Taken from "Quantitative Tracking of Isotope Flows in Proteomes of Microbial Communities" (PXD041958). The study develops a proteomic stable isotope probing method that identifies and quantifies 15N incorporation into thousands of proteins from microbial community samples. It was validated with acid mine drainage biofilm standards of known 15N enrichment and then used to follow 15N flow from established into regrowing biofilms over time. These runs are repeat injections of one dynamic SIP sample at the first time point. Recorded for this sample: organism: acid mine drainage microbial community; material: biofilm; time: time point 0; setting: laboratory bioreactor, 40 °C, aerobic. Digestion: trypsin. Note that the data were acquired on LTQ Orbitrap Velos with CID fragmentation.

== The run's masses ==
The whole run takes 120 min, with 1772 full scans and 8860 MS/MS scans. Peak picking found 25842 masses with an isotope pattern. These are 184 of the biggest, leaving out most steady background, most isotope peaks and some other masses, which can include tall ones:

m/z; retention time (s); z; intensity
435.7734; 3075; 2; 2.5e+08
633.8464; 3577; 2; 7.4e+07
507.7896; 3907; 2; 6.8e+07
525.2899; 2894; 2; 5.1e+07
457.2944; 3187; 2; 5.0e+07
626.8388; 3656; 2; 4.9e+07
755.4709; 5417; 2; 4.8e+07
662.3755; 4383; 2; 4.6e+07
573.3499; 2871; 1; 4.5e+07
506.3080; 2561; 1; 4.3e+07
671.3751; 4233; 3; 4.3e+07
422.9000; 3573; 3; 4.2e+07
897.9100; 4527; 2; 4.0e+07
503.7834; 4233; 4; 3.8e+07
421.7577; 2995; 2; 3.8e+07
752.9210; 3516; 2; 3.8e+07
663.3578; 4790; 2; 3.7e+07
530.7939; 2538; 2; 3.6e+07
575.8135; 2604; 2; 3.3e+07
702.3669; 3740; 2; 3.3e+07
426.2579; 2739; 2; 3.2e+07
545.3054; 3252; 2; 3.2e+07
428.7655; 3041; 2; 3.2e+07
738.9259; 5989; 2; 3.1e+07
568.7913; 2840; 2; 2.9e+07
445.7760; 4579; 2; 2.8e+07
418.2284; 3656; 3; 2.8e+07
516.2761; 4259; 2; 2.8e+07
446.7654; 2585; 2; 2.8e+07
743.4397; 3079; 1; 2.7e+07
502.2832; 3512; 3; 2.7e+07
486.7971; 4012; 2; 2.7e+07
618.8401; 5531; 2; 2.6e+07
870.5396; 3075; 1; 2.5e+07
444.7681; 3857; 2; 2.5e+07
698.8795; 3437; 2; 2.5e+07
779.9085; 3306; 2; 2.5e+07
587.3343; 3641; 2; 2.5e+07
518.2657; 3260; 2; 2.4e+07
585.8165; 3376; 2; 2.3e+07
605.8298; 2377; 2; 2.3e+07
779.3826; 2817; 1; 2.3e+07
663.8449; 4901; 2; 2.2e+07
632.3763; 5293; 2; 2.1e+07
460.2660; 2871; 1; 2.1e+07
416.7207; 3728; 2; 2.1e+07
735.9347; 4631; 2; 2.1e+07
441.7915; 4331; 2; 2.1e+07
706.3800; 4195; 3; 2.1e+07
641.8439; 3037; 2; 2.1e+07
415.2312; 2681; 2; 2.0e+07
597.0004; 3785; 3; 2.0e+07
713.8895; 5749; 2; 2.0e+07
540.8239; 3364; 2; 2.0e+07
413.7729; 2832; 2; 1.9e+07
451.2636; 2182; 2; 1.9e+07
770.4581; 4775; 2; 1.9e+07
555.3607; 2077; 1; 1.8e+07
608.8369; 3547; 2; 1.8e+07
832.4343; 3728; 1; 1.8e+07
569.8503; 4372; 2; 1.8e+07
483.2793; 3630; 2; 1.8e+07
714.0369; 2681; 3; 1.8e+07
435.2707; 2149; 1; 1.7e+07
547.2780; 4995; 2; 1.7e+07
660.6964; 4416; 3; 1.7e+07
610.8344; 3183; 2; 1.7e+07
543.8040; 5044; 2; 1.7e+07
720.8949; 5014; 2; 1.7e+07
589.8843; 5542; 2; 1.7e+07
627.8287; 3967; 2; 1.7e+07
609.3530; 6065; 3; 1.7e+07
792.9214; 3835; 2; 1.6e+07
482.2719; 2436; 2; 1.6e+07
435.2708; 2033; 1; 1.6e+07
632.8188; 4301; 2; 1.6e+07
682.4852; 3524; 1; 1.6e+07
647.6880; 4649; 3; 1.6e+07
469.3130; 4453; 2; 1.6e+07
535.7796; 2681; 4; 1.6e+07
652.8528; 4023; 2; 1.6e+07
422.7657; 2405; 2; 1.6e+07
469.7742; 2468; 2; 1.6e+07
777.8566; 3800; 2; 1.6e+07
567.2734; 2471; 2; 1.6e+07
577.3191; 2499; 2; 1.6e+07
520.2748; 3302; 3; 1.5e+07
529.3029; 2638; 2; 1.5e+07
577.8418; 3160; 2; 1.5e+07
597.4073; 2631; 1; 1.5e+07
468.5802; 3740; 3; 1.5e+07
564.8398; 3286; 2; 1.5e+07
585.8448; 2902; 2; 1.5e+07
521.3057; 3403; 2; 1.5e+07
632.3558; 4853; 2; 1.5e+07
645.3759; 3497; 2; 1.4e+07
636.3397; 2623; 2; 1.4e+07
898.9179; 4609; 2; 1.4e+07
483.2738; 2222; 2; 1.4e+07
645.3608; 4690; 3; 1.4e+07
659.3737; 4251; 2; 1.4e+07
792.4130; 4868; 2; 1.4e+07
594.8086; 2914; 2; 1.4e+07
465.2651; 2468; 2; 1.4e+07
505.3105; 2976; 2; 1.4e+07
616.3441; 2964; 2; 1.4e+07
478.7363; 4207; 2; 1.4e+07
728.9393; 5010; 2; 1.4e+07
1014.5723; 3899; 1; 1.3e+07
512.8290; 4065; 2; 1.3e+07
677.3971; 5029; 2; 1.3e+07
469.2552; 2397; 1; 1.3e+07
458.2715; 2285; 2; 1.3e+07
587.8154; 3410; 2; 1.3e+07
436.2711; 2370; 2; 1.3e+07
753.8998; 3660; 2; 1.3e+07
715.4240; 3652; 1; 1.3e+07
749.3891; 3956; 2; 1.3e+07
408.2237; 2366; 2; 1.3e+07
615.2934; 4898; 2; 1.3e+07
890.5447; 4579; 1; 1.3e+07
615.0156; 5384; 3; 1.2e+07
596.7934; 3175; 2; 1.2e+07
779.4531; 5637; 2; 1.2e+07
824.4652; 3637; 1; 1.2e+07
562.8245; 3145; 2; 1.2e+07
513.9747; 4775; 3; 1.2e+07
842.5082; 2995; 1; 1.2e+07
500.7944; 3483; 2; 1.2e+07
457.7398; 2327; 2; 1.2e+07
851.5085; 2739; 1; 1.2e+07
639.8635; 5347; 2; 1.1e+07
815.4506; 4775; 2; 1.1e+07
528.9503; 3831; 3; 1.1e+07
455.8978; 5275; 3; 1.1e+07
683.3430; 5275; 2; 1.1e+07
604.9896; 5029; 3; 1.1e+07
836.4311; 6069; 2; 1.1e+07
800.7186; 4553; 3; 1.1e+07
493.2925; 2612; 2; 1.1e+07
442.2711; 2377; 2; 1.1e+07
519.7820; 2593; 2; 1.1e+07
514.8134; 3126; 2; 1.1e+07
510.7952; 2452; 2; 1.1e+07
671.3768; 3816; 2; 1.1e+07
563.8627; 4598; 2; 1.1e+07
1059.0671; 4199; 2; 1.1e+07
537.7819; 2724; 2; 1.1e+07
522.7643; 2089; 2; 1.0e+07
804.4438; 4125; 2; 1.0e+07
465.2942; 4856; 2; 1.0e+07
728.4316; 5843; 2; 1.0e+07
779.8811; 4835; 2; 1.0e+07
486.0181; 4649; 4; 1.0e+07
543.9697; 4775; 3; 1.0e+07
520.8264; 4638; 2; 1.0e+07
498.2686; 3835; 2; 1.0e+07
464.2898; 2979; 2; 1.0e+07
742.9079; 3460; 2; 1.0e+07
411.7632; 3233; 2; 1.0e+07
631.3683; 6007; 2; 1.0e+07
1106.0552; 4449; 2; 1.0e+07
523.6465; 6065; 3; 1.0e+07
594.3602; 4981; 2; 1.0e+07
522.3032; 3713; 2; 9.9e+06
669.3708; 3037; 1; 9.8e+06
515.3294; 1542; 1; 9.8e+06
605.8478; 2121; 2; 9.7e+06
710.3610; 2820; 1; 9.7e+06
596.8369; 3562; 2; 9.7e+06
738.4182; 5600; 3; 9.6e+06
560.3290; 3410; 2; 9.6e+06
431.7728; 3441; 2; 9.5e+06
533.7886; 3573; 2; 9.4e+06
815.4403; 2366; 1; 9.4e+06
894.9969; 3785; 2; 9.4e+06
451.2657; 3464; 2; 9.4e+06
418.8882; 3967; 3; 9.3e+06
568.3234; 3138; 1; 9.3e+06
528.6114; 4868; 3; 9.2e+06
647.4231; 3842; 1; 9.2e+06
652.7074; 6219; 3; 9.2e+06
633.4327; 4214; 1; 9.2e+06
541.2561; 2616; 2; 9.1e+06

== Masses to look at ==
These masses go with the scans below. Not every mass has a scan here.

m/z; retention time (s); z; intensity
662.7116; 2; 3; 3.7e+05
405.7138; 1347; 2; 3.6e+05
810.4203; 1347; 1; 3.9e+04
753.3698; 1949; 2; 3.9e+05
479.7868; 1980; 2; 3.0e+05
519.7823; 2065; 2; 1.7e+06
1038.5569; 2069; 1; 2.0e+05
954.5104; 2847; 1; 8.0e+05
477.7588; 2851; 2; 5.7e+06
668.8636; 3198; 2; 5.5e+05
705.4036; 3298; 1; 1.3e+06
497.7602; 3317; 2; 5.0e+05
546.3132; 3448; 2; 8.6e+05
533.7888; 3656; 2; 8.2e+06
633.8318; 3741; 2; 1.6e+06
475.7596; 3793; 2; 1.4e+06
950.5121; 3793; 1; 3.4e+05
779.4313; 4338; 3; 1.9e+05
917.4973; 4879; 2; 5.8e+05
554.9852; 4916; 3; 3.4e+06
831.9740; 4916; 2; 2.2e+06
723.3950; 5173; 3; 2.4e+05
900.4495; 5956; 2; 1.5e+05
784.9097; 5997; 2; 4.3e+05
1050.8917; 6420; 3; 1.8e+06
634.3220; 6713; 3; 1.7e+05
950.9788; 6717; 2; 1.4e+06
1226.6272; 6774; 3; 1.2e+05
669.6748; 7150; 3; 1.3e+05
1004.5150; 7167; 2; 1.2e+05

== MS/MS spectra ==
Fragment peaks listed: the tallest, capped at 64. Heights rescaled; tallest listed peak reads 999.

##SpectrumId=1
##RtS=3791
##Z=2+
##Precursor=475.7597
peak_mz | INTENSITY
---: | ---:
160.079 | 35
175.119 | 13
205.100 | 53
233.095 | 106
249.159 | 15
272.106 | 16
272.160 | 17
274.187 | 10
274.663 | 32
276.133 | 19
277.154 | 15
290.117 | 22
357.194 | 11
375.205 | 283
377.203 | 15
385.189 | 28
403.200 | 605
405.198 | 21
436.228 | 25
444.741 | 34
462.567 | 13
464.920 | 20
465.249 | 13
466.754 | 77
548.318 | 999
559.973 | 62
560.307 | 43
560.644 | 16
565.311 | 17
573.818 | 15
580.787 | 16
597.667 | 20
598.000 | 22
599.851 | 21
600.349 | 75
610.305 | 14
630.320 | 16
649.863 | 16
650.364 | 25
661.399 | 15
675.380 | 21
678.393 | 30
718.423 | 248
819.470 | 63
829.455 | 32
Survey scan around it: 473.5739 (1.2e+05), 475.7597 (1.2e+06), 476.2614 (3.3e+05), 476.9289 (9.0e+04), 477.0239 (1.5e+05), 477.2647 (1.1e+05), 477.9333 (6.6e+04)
Candidate peptides:
#1 MTGIPLYR (confident, 99%)
Annotation: 175.12 (y1); 548.32 (y4); 274.66 (y4++); 661.40 (y5); 718.42 (y6); 819.47 (y7); 233.10 (b2); 290.12 (b3); 403.20 (b4); 272.11 (b3-H2O); 385.19 (b4-H2O); 205.10 (a2); 375.21 (a4); 466.75 (prec-H2O++); 249.16 (internal LY-CO); 272.16 (internal TGI); 277.15 (internal LY)

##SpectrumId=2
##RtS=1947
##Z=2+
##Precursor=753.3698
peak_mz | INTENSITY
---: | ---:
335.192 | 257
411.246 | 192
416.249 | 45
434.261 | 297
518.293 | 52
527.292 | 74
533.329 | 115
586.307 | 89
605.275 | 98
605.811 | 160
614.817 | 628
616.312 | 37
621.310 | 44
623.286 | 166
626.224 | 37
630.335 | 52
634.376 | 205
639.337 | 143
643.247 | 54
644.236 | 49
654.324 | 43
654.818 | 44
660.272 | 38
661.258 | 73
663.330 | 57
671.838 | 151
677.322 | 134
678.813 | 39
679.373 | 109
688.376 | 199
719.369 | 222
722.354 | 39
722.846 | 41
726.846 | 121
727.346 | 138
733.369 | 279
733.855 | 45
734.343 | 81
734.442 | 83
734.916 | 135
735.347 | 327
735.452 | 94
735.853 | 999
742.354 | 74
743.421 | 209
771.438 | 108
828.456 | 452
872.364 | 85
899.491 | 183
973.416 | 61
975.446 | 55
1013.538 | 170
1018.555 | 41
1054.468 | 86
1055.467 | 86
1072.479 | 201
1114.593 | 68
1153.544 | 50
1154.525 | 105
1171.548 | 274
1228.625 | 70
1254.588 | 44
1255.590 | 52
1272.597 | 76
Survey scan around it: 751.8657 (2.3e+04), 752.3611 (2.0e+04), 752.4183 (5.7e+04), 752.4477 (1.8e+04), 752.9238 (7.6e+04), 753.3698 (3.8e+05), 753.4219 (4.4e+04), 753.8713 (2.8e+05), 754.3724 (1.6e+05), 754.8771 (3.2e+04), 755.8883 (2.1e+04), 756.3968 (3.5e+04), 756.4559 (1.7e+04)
Candidate peptides:
#1 YNGGTNAGHTVVTSK (confident, 99%)
Annotation: 335.19 (y3); 434.26 (y4); 533.33 (y5); 634.38 (y6); 771.44 (y7); 828.46 (y8); 899.49 (y9); 1013.54 (y10); 1114.59 (y11); 586.31 (y12++); 1228.63 (y13); 614.82 (y13++); 671.84 (y14++); 872.36 (b9); 973.42 (b10); 1072.48 (b11); 1171.55 (b12); 1272.60 (b13); 416.25 (y4-H2O); 605.81 (y13-H2O++); 663.33 (y14-NH3++); 660.27 (b7-H2O); 661.26 (b7-NH3); 1054.47 (b11-H2O); 1153.54 (b12-H2O); 1154.53 (b12-NH3); 1254.59 (b13-H2O); 1055.47 (b11-H2O isotope); 1255.59 (b13-H2O isotope)

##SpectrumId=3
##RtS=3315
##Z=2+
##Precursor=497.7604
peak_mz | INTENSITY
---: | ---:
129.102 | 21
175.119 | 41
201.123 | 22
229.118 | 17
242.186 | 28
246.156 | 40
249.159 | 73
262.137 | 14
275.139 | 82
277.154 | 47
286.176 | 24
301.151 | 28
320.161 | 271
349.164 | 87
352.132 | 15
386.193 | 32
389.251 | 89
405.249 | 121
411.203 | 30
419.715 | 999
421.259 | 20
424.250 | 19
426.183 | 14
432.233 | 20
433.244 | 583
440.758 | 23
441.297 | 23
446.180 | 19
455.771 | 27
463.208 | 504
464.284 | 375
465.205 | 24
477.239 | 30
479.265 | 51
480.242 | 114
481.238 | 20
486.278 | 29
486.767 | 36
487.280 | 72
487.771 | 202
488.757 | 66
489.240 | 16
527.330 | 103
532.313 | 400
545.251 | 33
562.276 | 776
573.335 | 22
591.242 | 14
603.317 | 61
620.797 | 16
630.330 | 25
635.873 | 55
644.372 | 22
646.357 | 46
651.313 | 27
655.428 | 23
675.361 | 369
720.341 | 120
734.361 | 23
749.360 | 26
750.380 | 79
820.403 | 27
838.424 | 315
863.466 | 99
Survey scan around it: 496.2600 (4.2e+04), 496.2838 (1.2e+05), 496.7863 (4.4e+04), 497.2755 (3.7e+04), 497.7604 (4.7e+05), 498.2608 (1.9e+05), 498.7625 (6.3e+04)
Candidate peptides:
#1 GVYIVNCAR (fairly confident, 95%)
Annotation: 175.12 (y1); 246.16 (y2); 349.16 (y3); 463.21 (y4); 562.28 (y5); 675.36 (y6); 838.42 (y7); 419.72 (y7++); 320.16 (b3); 433.24 (b4); 532.31 (b5); 646.36 (b6); 749.36 (b7); 820.40 (b8); 446.18 (y4-NH3); 545.25 (y5-NH3); 411.20 (y7-NH3++); 129.10 (a2); 405.25 (a4); 488.76 (prec-H2O++); 249.16 (internal YI-CO); 277.15 (internal YI)

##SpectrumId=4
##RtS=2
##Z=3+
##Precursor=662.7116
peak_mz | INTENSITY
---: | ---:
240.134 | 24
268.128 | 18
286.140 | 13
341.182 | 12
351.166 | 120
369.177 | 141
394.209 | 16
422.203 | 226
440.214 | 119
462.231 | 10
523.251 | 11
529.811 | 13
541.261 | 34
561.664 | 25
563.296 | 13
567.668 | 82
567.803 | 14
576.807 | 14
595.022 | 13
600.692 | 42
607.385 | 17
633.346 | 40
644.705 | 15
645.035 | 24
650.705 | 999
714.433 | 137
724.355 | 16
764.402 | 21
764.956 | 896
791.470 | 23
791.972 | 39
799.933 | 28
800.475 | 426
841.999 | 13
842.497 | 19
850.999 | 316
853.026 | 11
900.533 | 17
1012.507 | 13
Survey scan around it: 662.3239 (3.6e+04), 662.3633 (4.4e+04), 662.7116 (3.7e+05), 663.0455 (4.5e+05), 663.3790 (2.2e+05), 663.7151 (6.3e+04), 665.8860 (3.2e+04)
Candidate peptides:
#1 EGVTATDVVLTLTELLRR (fairly confident, 90%)
Annotation: 607.39 (y10++); 714.43 (y12++); 764.96 (y13++); 800.48 (y14++); 851.00 (y15++); 567.67 (y15+++); 900.53 (y16++); 600.69 (y16+++); 286.14 (b3); 791.47 (y14-H2O++); 842.00 (y15-H2O++); 268.13 (b3-H2O); 369.18 (b4-H2O); 440.21 (b5-H2O); 541.26 (b6-H2O); 791.97 (y14-H2O++ isotope); 842.50 (y15-H2O++ isotope)

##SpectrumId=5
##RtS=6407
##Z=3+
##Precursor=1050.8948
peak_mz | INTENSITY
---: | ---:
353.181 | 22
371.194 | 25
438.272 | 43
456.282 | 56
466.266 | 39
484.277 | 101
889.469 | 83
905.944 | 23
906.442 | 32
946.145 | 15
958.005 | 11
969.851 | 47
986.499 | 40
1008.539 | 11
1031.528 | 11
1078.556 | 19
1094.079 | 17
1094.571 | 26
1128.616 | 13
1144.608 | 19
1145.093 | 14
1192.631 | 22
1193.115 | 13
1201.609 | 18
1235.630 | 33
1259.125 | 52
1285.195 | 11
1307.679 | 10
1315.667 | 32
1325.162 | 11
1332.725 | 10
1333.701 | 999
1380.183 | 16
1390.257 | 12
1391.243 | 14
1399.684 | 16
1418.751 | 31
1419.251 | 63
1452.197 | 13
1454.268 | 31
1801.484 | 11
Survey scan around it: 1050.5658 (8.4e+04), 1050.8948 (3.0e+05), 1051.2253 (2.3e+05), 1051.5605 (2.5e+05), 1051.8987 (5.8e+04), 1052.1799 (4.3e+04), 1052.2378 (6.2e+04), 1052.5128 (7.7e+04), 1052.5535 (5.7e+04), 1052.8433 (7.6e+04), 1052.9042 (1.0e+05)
Candidate peptides:
#1 EIAGIPVSQVAIGSCTNSSYKDLLGIAAIMK isolated at M+1 (fairly confident, 90%)
Annotation: 958.01 (y18++); 986.50 (y19++); 1078.56 (y21++); 1235.63 (y24++); 1285.20 (y25++); 1333.70 (y26++); 1390.26 (y27++); 1418.75 (y28++); 1454.27 (y29++); 969.85 (y29+++); 371.19 (b4); 484.28 (b5); 905.94 (y17-NH3++); 1325.16 (y26-NH3++); 353.18 (b4-H2O); 466.27 (b5-H2O); 456.28 (a5); 906.44 (y17-NH3++ isotope); 1419.25 (y28++ isotope)

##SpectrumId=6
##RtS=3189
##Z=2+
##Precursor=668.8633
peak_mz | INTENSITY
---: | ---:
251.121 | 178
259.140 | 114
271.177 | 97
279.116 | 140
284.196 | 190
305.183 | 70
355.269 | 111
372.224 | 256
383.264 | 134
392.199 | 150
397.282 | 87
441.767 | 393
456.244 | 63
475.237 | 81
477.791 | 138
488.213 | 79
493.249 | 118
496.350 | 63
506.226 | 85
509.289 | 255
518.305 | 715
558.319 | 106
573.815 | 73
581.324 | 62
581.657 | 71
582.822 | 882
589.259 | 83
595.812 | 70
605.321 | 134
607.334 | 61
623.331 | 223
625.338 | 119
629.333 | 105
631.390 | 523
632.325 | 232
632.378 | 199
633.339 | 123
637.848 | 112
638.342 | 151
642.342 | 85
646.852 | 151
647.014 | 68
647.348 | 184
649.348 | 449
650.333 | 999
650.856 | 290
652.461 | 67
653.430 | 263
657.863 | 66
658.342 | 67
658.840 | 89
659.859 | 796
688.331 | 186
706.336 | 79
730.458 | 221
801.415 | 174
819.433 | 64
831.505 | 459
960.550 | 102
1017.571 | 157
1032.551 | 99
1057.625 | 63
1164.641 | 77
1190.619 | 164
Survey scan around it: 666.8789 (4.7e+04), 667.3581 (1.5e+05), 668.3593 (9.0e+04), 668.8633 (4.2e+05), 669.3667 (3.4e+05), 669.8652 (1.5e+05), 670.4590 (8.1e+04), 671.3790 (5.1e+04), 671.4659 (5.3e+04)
Candidate peptides:
#1 ATFGETVIGRGTK (confident, 99%)
Annotation: 305.18 (y3); 518.31 (y5); 631.39 (y6); 730.46 (y7); 831.51 (y8); 960.55 (y9); 1017.57 (y10); 509.29 (y10++); 1164.64 (y11); 582.82 (y11++); 506.23 (b5); 706.34 (b7); 819.43 (b8); 1032.55 (b10); 1190.62 (b12); 595.81 (b12++); 573.82 (y11-H2O++); 488.21 (b5-H2O); 589.26 (b6-H2O); 688.33 (b7-H2O); 801.42 (b8-H2O); 659.86 (prec-H2O++)

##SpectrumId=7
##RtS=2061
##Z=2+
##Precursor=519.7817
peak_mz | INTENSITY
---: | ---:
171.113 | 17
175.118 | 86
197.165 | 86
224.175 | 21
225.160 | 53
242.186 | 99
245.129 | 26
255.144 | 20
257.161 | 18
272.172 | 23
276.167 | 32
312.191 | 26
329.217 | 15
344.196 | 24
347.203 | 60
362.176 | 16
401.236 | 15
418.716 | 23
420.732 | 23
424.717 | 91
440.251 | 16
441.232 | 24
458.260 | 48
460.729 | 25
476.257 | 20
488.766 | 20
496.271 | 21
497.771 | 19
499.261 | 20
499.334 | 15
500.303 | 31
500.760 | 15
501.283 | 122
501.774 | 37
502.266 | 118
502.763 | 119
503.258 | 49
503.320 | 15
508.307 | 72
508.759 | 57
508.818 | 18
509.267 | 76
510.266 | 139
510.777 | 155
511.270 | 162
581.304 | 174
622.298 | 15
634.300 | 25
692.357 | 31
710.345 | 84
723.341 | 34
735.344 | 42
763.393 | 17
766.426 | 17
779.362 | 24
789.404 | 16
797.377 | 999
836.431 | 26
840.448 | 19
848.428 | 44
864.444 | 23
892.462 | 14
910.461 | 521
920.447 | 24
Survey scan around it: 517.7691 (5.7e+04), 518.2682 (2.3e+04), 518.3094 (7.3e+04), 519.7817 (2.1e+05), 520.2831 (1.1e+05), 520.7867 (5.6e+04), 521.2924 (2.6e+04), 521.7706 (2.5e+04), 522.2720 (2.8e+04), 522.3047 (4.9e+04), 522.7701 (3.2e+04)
Candidate peptides:
#1 KISQ[Deamidated]AYATR (confident, 99%)
Annotation: 175.12 (y1); 276.17 (y2); 347.20 (y3); 510.27 (y4); 581.30 (y5); 710.35 (y6); 797.38 (y7); 910.46 (y8); 242.19 (b2); 329.22 (b3); 458.26 (b4); 692.36 (b6); 763.39 (b7); 864.44 (b8); 779.36 (y7-H2O); 224.18 (b2-H2O); 225.16 (b2-NH3); 312.19 (b3-NH3); 440.25 (b4-H2O); 441.23 (b4-NH3); 510.78 (prec-H2O++); 511.27 (prec-NH3++)

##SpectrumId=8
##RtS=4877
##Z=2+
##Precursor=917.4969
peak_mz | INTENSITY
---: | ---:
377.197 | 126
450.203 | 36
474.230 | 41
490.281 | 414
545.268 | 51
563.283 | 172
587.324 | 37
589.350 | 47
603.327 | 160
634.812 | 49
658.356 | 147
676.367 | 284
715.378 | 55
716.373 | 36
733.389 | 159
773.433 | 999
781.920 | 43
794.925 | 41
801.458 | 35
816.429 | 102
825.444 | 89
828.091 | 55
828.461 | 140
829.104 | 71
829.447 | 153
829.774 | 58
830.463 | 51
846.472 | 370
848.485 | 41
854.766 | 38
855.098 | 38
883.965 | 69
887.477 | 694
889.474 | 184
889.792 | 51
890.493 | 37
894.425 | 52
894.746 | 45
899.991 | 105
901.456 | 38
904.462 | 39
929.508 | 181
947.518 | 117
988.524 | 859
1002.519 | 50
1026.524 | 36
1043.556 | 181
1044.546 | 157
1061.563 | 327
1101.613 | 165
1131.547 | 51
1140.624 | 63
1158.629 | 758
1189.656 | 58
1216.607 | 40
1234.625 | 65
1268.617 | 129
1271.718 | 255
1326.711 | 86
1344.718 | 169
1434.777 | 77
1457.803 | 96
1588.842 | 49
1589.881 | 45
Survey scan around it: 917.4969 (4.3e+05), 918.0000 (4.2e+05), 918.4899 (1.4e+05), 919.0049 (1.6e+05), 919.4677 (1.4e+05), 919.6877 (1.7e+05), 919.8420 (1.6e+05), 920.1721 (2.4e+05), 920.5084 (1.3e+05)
Candidate peptides:
#1 IASQYLGLTNPSVIMAR (confident, 99%)
Annotation: 377.20 (y3); 490.28 (y4); 589.35 (y5); 773.43 (y7); 887.48 (y8); 988.52 (y9); 1101.61 (y10); 1271.72 (y12); 1434.78 (y13); 781.92 (y14++); 825.44 (y15++); 563.28 (b5); 676.37 (b6); 733.39 (b7); 846.47 (b8); 947.52 (b9); 1061.56 (b10); 1344.72 (b13); 1457.80 (b14); 1588.84 (b15); 816.43 (y15-H2O++); 545.27 (b5-H2O); 658.36 (b6-H2O); 715.38 (b7-H2O); 828.46 (b8-H2O); 829.45 (b8-NH3); 929.51 (b9-H2O); 1043.56 (b10-H2O); 1044.55 (b10-NH3); 1326.71 (b13-H2O)

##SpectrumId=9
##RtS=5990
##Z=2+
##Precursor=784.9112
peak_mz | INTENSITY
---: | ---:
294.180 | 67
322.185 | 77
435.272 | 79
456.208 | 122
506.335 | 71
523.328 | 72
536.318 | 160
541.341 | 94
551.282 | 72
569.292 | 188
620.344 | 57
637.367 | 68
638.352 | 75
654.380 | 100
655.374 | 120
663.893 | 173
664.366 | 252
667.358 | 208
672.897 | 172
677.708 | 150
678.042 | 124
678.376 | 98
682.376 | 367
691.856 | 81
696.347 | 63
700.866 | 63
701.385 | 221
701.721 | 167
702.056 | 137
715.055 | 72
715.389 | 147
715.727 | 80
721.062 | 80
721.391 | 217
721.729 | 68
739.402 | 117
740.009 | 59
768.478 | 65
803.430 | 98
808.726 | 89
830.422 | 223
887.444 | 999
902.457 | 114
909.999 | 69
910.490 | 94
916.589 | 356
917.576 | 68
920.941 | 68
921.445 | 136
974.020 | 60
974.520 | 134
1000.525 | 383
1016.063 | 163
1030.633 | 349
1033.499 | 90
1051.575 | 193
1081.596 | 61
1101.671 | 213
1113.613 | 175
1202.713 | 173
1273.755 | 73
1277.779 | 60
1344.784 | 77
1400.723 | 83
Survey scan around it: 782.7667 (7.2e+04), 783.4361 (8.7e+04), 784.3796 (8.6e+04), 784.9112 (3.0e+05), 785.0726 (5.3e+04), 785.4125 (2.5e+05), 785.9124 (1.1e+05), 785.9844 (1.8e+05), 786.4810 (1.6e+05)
Candidate peptides:
#1 PATGELLGYMTIFR (confident, 99%)
Annotation: 322.19 (y2); 435.27 (y3); 536.32 (y4); 667.36 (y5); 830.42 (y6); 887.44 (y7); 1000.53 (y8); 1113.61 (y9); 1400.72 (y12); 700.87 (y12++); 456.21 (b5); 569.29 (b6); 682.38 (b7); 739.40 (b8); 902.46 (b9); 1033.50 (b10); 691.86 (y12-H2O++); 551.28 (b6-H2O); 664.37 (b7-H2O); 721.39 (b8-H2O); 654.38 (a7)

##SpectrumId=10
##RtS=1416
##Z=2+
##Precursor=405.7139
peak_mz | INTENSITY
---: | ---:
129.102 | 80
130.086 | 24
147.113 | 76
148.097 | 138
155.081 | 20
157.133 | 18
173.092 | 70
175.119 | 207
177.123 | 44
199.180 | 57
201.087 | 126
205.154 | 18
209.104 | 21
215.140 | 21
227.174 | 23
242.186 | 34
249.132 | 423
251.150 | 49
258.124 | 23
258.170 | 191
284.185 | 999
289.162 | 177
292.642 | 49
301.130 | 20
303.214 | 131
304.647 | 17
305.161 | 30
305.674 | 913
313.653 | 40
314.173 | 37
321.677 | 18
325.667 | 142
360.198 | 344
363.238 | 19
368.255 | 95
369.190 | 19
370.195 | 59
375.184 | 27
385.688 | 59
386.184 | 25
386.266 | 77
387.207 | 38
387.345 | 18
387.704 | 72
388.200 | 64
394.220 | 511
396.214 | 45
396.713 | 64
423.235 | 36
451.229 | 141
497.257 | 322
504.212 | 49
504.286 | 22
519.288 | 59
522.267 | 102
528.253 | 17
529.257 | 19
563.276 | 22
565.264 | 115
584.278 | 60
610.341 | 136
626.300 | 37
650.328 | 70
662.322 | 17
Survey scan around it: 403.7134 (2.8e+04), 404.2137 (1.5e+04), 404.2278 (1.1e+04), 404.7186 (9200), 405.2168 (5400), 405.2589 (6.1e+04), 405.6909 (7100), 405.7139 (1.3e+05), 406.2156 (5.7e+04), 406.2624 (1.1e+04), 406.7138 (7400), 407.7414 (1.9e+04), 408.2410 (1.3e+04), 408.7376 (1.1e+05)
Candidate peptides:
#1 AQ[Deamidated]IHAGGR (confident, 99%)
Annotation: 175.12 (y1); 289.16 (y3); 360.20 (y4); 497.26 (y5); 249.13 (y5++); 610.34 (y6); 305.67 (y6++); 370.20 (y7++); 201.09 (b2); 314.17 (b3); 451.23 (b4); 522.27 (b5); 173.09 (a2); 423.24 (a4); 396.71 (prec-H2O++); 209.10 (internal HA); 251.15 (internal IH)

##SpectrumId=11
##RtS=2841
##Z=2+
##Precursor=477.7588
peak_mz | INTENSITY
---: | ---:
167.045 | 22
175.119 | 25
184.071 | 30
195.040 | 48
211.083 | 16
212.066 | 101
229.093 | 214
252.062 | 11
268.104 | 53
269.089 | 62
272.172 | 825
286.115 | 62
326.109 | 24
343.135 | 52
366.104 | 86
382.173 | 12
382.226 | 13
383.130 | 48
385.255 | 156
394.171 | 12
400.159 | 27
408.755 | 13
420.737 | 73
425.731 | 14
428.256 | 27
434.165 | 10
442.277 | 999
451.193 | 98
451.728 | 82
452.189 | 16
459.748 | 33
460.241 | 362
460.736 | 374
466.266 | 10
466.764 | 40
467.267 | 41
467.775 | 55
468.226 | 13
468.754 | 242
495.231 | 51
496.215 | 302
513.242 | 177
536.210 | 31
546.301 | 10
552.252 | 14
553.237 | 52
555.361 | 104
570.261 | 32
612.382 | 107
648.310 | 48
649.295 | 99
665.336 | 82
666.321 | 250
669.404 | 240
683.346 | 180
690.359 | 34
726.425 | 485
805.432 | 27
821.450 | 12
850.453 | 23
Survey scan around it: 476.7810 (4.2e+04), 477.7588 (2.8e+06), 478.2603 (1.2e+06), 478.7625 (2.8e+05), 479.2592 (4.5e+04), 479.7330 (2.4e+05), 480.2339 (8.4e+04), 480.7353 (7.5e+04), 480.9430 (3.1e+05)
Candidate peptides:
#1 NNGGGIGLPR (confident, 99%)
Annotation: 175.12 (y1); 272.17 (y2); 385.26 (y3); 442.28 (y4); 555.36 (y5); 612.38 (y6); 669.40 (y7); 726.43 (y8); 420.74 (y9++); 229.09 (b2); 286.12 (b3); 343.14 (b4); 400.16 (b5); 513.24 (b6); 570.26 (b7); 683.35 (b8); 211.08 (b2-H2O); 212.07 (b2-NH3); 268.10 (b3-H2O); 269.09 (b3-NH3); 326.11 (b4-NH3); 383.13 (b5-NH3); 495.23 (b6-H2O); 496.22 (b6-NH3); 552.25 (b7-H2O); 553.24 (b7-NH3); 665.34 (b8-H2O); 666.32 (b8-NH3); 468.75 (prec-H2O++)

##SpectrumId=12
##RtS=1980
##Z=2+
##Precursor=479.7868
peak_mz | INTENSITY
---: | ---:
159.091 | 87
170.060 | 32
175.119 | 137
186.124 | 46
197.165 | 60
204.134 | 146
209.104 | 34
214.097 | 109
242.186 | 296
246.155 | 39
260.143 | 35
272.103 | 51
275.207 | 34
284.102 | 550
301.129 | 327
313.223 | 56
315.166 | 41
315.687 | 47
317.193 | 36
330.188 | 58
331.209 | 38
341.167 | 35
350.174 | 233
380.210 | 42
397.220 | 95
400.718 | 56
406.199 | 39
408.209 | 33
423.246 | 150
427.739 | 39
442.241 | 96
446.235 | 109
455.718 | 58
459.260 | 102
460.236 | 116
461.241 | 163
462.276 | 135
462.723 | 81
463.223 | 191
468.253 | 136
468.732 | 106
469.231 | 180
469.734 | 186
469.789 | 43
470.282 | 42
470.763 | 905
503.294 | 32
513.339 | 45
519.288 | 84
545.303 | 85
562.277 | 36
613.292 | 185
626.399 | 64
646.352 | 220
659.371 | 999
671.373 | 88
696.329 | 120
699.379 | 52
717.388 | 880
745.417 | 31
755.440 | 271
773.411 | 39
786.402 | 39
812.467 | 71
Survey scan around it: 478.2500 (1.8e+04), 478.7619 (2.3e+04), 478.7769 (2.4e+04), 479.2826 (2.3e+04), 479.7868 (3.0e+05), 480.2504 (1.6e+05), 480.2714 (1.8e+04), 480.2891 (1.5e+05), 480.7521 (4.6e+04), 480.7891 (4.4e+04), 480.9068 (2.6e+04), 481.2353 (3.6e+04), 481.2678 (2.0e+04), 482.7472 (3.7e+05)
Candidate peptides:
#1 LKATVEAAR (confident, 99%)
Annotation: 175.12 (y1); 246.16 (y2); 317.19 (y3); 446.24 (y4); 545.30 (y5); 646.35 (y6); 717.39 (y7); 423.25 (y8++); 242.19 (b2); 313.22 (b3); 513.34 (b5); 315.17 (y6-NH3++); 699.38 (y7-H2O)

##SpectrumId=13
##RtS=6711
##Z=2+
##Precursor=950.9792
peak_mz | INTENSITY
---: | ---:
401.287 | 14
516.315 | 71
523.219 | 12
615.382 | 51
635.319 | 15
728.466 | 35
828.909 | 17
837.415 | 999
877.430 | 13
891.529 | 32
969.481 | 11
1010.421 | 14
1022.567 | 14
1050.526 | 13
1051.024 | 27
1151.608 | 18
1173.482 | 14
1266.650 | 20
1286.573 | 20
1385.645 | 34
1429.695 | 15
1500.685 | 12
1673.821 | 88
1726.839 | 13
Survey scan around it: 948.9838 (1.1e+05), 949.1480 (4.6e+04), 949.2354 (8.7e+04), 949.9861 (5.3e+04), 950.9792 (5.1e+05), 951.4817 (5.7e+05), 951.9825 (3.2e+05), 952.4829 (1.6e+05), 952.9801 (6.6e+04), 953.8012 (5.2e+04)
Candidate peptides:
#1 NIPFYDEMYIVDLIR (confident, 99%)
Annotation: 401.29 (y3); 516.32 (y4); 615.38 (y5); 728.47 (y6); 891.53 (y7); 1022.57 (y8); 1151.61 (y9); 1266.65 (y10); 1429.70 (y11); 1673.82 (y13); 837.42 (y13++); 635.32 (b5); 1010.42 (b8); 1173.48 (b9); 1286.57 (b10); 1385.65 (b11); 1500.69 (b12); 1726.84 (b14); 828.91 (y13-NH3++); 523.22 (internal PFYD)

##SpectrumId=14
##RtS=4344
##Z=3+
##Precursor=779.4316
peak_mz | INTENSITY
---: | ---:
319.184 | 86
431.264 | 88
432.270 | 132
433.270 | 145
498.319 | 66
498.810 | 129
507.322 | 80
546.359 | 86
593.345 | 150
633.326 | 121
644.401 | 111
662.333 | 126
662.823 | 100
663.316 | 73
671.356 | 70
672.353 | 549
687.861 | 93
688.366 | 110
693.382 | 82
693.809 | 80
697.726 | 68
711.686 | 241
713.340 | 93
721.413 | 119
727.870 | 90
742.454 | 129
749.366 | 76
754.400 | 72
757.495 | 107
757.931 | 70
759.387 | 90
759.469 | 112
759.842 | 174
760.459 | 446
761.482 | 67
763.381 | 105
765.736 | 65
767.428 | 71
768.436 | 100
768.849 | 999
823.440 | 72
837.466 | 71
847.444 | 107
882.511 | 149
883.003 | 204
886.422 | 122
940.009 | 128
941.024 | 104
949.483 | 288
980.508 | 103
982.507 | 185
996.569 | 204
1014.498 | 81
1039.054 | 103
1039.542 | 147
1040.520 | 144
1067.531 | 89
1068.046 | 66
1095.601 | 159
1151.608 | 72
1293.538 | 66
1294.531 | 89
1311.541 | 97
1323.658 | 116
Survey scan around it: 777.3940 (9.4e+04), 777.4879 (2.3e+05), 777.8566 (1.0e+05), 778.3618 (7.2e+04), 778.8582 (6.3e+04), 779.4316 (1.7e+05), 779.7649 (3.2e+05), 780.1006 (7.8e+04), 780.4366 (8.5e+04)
Candidate peptides:
#1 SSAVLDHLKAEGDQKIGVN[Deamidated]IIK (fairly confident, 90%)
Annotation: 644.40 (y6); 757.50 (y7); 507.32 (y9++); 593.35 (y11++); 693.38 (y13++); 882.51 (y16++); 940.01 (y17++); 996.57 (y18++); 721.41 (y20+++); 823.44 (b8); 1151.61 (b11); 1323.66 (b13); 662.33 (b13++); 982.51 (b19++); 1039.05 (b20++); 1095.60 (b21++); 498.81 (y9-NH3++)

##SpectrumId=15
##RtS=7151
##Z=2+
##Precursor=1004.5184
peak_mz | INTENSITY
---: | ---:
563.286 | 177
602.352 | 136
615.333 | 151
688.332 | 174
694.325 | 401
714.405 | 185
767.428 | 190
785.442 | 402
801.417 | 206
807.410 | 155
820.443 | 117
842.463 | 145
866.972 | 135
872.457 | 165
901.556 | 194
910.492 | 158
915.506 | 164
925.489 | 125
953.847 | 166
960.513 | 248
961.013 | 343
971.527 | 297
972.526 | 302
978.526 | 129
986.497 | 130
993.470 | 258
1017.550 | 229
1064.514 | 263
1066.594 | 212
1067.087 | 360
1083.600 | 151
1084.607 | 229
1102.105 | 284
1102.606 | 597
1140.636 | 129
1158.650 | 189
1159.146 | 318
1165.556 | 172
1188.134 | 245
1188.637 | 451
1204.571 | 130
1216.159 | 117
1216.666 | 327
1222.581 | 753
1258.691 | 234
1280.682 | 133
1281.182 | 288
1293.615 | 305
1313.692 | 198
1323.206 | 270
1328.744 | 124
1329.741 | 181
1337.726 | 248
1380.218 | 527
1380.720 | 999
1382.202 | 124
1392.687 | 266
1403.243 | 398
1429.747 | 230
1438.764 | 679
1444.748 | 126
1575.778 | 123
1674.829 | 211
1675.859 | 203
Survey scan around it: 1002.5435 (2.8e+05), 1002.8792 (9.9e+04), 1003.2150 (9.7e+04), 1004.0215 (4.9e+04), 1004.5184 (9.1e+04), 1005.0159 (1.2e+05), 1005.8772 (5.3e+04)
Candidate peptides:
#1 SSLDLVVAGTADAIMMVEGK isolated at M+1 (fairly confident, 90%)
Annotation: 563.29 (y5); 694.33 (y6); 807.41 (y7); 993.47 (y9); 1064.51 (y10); 1165.56 (y11); 1222.58 (y12); 1293.62 (y13); 1392.69 (y14); 615.33 (b6); 714.41 (b7); 785.44 (b8); 842.46 (b9); 1313.69 (b14); 1444.75 (b15); 1575.78 (b16); 1674.83 (b17); 1204.57 (y12-H2O); 688.33 (y14-NH3++); 767.43 (b8-H2O); 925.49 (b10-H2O)

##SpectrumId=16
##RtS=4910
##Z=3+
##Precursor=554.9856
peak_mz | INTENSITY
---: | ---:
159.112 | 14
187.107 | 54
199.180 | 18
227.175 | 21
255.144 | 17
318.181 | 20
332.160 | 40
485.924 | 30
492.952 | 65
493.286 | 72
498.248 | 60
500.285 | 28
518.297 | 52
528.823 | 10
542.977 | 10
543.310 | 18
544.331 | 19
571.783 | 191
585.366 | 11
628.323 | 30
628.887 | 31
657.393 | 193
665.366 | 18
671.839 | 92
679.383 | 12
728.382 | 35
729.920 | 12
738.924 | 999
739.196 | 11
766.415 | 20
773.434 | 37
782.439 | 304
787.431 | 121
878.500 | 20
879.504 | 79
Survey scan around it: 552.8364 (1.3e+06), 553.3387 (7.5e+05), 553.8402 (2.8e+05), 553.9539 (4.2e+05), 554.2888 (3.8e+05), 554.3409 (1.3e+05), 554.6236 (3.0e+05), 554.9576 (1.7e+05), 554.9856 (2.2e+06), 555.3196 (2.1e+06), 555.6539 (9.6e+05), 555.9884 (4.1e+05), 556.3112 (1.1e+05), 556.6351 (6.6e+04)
Candidate peptides:
#1 VSYGSLVNIENLVKK (fairly confident, 90%)
Annotation: 528.82 (y9++); 585.37 (y10++); 628.89 (y11++); 657.39 (y12++); 738.92 (y13++); 492.95 (y13+++); 782.44 (y14++); 187.11 (b2); 729.92 (y13-H2O++); 773.43 (y14-H2O++); 332.16 (b3-H2O); 159.11 (a2); 493.29 (y13+++ isotope)

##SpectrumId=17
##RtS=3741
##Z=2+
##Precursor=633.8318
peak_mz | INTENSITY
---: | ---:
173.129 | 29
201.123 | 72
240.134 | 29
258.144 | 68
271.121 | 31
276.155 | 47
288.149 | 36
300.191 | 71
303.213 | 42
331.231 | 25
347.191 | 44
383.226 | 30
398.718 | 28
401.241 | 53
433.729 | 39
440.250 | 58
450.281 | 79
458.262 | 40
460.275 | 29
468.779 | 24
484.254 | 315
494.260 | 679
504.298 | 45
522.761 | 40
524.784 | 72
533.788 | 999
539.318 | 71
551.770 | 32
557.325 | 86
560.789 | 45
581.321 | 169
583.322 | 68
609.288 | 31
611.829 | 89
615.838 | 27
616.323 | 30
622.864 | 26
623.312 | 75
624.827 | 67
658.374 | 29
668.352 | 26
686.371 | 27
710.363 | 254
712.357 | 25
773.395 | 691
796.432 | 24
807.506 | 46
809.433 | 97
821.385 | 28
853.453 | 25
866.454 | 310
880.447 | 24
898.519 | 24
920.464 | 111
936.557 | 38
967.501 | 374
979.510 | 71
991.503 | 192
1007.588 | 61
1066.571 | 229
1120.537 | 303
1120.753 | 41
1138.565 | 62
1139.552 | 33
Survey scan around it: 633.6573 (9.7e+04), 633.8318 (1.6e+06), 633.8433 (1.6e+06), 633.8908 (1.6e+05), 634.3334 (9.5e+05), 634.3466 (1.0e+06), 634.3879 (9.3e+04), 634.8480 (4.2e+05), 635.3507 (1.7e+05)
Candidate peptides:
#1 GLSLSSLDAFEK (fairly confident, 90%)
Annotation: 276.16 (y2); 494.26 (y4); 609.29 (y5); 258.14 (b3); 458.26 (b5); 658.37 (b7); 773.40 (b8); 991.50 (b10); 1120.54 (b11); 240.13 (b3-H2O); 440.25 (b5-H2O); 624.83 (prec-H2O++); 401.24 (internal LSLS)

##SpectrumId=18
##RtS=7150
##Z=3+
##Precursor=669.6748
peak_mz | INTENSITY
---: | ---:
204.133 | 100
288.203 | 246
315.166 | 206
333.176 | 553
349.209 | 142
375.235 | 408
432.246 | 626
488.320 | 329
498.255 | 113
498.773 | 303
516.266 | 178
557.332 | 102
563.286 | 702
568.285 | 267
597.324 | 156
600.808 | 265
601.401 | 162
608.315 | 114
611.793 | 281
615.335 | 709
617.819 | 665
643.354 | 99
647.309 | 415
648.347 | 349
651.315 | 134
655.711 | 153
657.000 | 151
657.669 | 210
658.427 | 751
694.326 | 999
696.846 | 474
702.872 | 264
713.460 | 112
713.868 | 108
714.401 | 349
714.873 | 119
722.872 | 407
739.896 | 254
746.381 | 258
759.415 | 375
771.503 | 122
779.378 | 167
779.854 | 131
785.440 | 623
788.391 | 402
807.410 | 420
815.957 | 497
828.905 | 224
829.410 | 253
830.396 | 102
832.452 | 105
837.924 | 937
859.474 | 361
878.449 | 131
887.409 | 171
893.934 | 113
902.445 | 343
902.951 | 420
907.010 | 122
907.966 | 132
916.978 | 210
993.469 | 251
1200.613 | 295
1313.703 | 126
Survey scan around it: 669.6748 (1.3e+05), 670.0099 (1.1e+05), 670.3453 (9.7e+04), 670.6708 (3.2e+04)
Candidate peptides:
#1 SSLDLVVAGTADAIMMVEGK (confident, 99%)
Annotation: 204.13 (y2); 333.18 (y3); 432.25 (y4); 563.29 (y5); 694.33 (y6); 807.41 (y7); 878.45 (y8); 993.47 (y9); 611.79 (y12++); 647.31 (y13++); 696.85 (y14++); 746.38 (y15++); 916.98 (y18++); 516.27 (b5); 615.34 (b6); 714.40 (b7); 785.44 (b8); 1200.61 (b13); 1313.70 (b14); 315.17 (y3-H2O); 907.97 (y18-H2O++); 498.26 (b5-H2O); 597.32 (b6-H2O)

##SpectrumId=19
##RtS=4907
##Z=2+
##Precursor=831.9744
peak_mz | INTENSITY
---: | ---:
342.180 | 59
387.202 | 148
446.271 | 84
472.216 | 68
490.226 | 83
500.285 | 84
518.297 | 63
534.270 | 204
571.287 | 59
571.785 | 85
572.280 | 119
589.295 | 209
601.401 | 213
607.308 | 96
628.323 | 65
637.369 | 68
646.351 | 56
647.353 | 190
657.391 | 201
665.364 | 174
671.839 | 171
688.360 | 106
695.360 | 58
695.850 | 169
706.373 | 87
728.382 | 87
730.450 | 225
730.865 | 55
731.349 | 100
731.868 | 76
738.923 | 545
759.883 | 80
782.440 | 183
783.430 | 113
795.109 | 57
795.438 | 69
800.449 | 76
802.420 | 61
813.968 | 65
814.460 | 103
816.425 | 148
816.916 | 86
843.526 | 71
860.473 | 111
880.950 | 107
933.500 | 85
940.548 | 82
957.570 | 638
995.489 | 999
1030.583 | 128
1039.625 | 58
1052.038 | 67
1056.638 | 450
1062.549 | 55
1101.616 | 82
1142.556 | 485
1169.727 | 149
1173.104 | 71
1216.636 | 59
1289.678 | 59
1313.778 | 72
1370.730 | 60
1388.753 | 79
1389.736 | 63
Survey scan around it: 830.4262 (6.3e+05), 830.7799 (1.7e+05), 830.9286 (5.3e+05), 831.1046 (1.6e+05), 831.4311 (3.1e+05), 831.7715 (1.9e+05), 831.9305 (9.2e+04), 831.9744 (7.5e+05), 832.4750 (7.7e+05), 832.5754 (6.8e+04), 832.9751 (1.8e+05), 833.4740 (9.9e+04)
The same neutral mass as scan 16, in a different charge state and at about the same time. The peaks in common include scan 16's y12++, y13++ and y14++.
Candidate peptides:
#1 VSYGSLVNIENLVKK (confident, 99%)
Annotation: 601.40 (y5); 730.45 (y6); 843.53 (y7); 957.57 (y8); 1056.64 (y9); 1169.73 (y10); 1313.78 (y12); 657.39 (y12++); 738.92 (y13++); 782.44 (y14++); 607.31 (b6); 706.37 (b7); 933.50 (b9); 1062.55 (b10); 1289.68 (b12); 1388.75 (b13); 940.55 (y8-NH3); 1039.63 (y9-NH3); 589.30 (b6-H2O); 688.36 (b7-H2O); 802.42 (b8-H2O); 1370.73 (b13-H2O)

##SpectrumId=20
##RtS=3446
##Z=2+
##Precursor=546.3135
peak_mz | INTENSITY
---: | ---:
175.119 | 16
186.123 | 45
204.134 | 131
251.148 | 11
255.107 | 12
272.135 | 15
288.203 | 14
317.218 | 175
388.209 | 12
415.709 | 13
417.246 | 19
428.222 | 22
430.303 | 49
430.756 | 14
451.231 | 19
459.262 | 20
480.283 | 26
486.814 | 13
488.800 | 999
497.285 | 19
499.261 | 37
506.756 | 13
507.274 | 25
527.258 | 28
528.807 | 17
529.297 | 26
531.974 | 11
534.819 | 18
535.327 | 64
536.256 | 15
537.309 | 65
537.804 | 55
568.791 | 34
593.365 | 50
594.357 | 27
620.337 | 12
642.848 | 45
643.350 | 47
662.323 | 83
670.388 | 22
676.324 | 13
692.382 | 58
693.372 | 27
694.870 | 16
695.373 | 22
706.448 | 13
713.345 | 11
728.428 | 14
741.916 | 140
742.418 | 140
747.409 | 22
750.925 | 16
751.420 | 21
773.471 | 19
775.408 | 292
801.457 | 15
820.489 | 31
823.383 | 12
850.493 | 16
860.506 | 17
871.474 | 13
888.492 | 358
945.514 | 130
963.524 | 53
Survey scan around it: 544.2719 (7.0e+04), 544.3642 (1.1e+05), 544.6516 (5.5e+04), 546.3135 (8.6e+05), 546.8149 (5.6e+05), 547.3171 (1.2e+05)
Candidate peptides:
#1 DRNIYILGK (confident, 99%)
Annotation: 204.13 (y2); 317.22 (y3); 430.30 (y4); 593.37 (y5); 706.45 (y6); 820.49 (y7); 488.80 (y8++); 272.14 (b2); 499.26 (b4); 662.32 (b5); 775.41 (b6); 388.21 (b6++); 888.49 (b7); 945.51 (b8); 186.12 (y2-H2O); 480.28 (y8-NH3++); 255.11 (b2-NH3); 871.47 (b7-NH3); 747.41 (a6); 537.31 (prec-H2O++); 537.80 (prec-NH3++)

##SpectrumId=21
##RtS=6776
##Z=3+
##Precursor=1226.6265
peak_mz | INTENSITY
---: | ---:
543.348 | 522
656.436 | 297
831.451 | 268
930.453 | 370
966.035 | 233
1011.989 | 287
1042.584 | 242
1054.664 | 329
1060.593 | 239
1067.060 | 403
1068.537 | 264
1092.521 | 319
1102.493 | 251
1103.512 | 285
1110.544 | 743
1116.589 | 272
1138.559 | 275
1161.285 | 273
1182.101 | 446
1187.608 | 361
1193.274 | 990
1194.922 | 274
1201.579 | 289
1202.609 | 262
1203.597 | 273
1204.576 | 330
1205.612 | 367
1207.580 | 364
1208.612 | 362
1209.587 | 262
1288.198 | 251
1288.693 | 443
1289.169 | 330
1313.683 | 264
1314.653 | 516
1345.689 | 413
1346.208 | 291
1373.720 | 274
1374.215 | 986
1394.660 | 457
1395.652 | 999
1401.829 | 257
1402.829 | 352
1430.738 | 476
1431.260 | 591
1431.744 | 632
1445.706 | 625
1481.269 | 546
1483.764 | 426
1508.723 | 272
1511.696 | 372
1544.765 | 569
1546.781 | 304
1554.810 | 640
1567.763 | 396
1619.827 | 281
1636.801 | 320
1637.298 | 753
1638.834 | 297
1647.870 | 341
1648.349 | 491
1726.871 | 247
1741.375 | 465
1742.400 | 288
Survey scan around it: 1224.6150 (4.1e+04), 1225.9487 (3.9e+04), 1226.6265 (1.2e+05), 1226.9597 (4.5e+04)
Candidate peptides:
#1 VPGEGEFTLGDVLMVSDEQ[Deamidated]GTLFAEGNKVLPVTVK isolated at M+1 (fairly confident, 90%)
Annotation: 543.35 (y5); 656.44 (y6); 1054.66 (y10); 1401.83 (y13); 966.04 (y18++); 1067.06 (y20++); 1116.59 (y21++); 1182.10 (y22++); 1288.20 (y24++); 1345.69 (y25++); 1374.22 (y26++); 1430.74 (y27++); 1481.27 (y28++); 1554.81 (y29++); 1647.87 (y31++); 1193.27 (y34+++); 930.45 (b9); 1102.49 (b11); 1201.58 (b12); 1314.65 (b13); 1445.71 (b14); 1544.77 (b15); 1567.76 (b30++); 1638.83 (y31-H2O++); 1288.69 (y24++ isotope); 1402.83 (y13 isotope)

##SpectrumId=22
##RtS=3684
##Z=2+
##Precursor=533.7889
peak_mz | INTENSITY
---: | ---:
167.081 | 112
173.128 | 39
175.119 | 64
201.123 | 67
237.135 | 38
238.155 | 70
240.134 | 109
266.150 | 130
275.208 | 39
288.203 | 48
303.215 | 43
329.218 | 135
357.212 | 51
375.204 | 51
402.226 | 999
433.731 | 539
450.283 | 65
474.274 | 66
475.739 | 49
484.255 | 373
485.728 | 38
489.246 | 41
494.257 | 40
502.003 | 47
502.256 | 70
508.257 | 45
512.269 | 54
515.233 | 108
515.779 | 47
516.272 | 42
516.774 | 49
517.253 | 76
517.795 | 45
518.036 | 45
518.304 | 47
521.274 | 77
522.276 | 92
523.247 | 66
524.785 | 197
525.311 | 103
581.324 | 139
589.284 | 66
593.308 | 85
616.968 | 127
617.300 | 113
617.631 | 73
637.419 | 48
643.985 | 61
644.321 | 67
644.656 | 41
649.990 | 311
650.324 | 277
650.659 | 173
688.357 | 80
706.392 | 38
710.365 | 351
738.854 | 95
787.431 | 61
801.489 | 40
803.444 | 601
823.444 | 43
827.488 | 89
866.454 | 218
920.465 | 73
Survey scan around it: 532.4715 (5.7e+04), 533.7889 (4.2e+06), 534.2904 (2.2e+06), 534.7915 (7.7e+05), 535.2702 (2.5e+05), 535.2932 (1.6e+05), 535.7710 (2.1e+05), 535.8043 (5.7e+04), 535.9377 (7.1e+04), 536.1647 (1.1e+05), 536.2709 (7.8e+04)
Candidate peptides: unassigned

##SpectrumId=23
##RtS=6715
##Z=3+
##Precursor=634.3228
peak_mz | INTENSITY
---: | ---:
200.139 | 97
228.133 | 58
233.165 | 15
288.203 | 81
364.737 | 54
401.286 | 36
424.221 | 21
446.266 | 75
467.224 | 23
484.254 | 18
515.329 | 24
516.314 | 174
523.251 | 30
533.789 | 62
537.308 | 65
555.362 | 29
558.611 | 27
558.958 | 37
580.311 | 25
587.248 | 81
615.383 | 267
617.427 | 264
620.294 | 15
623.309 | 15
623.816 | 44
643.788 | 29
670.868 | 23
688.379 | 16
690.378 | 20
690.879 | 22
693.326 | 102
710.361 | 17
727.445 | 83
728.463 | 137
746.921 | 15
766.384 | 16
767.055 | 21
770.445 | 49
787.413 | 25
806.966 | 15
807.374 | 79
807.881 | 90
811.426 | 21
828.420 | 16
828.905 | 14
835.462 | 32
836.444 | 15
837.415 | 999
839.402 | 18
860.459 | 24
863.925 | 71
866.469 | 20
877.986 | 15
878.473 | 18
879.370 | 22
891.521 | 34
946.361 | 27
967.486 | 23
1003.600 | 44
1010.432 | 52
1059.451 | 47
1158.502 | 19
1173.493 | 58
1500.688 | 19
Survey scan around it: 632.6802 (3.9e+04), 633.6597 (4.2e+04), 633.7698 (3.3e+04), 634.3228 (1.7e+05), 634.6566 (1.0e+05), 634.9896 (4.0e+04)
Same neutral mass as scan 13, in a different charge state and at about the same time. Shared peaks include that scan's b9, b12, y3, y4, y5, y6, y7 and y13++.
Candidate peptides:
#1 NIPFYDEMYIVDLIR (confident, 99%)
Annotation: 288.20 (y2); 401.29 (y3); 516.31 (y4); 615.38 (y5); 728.46 (y6); 364.74 (y6++); 891.52 (y7); 446.27 (y7++); 837.42 (y13++); 558.61 (y13+++); 228.13 (b2); 1010.43 (b8); 1173.49 (b9); 1500.69 (b12); 828.42 (y13-H2O++); 828.91 (y13-NH3++); 200.14 (a2)

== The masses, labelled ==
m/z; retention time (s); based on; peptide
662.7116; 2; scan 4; EGVTATDVVLTLTELLRR
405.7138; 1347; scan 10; AQ[Deamidated]IHAGGR
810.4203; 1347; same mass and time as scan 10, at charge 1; AQ[Deamidated]IHAGGR
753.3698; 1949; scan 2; YNGGTNAGHTVVTSK
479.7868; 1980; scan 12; LKATVEAAR
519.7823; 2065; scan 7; KISQ[Deamidated]AYATR
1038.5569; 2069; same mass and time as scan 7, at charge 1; KISQ[Deamidated]AYATR
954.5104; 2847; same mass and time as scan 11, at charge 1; NNGGGIGLPR
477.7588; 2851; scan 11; NNGGGIGLPR
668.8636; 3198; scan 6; ATFGETVIGRGTK
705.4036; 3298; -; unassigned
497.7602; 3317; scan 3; GVYIVNCAR
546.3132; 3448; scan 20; DRNIYILGK
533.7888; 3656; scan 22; unassigned
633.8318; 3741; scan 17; GLSLSSLDAFEK
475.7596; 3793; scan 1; MTGIPLYR
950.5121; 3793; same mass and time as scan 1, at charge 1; MTGIPLYR
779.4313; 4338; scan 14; SSAVLDHLKAEGDQKIGVN[Deamidated]IIK
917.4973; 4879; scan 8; IASQYLGLTNPSVIMAR
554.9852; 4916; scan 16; VSYGSLVNIENLVKK
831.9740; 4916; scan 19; VSYGSLVNIENLVKK
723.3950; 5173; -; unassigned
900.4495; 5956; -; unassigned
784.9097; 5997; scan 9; PATGELLGYMTIFR
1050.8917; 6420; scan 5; EIAGIPVSQVAIGSCTNSSYKDLLGIAAIMK isolated at M+1
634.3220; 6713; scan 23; NIPFYDEMYIVDLIR
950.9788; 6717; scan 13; NIPFYDEMYIVDLIR
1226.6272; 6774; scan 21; VPGEGEFTLGDVLMVSDEQ[Deamidated]GTLFAEGNKVLPVTVK isolated at M+1
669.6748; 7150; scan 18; SSLDLVVAGTADAIMMVEGK
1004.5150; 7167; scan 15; SSLDLVVAGTADAIMMVEGK isolated at M+1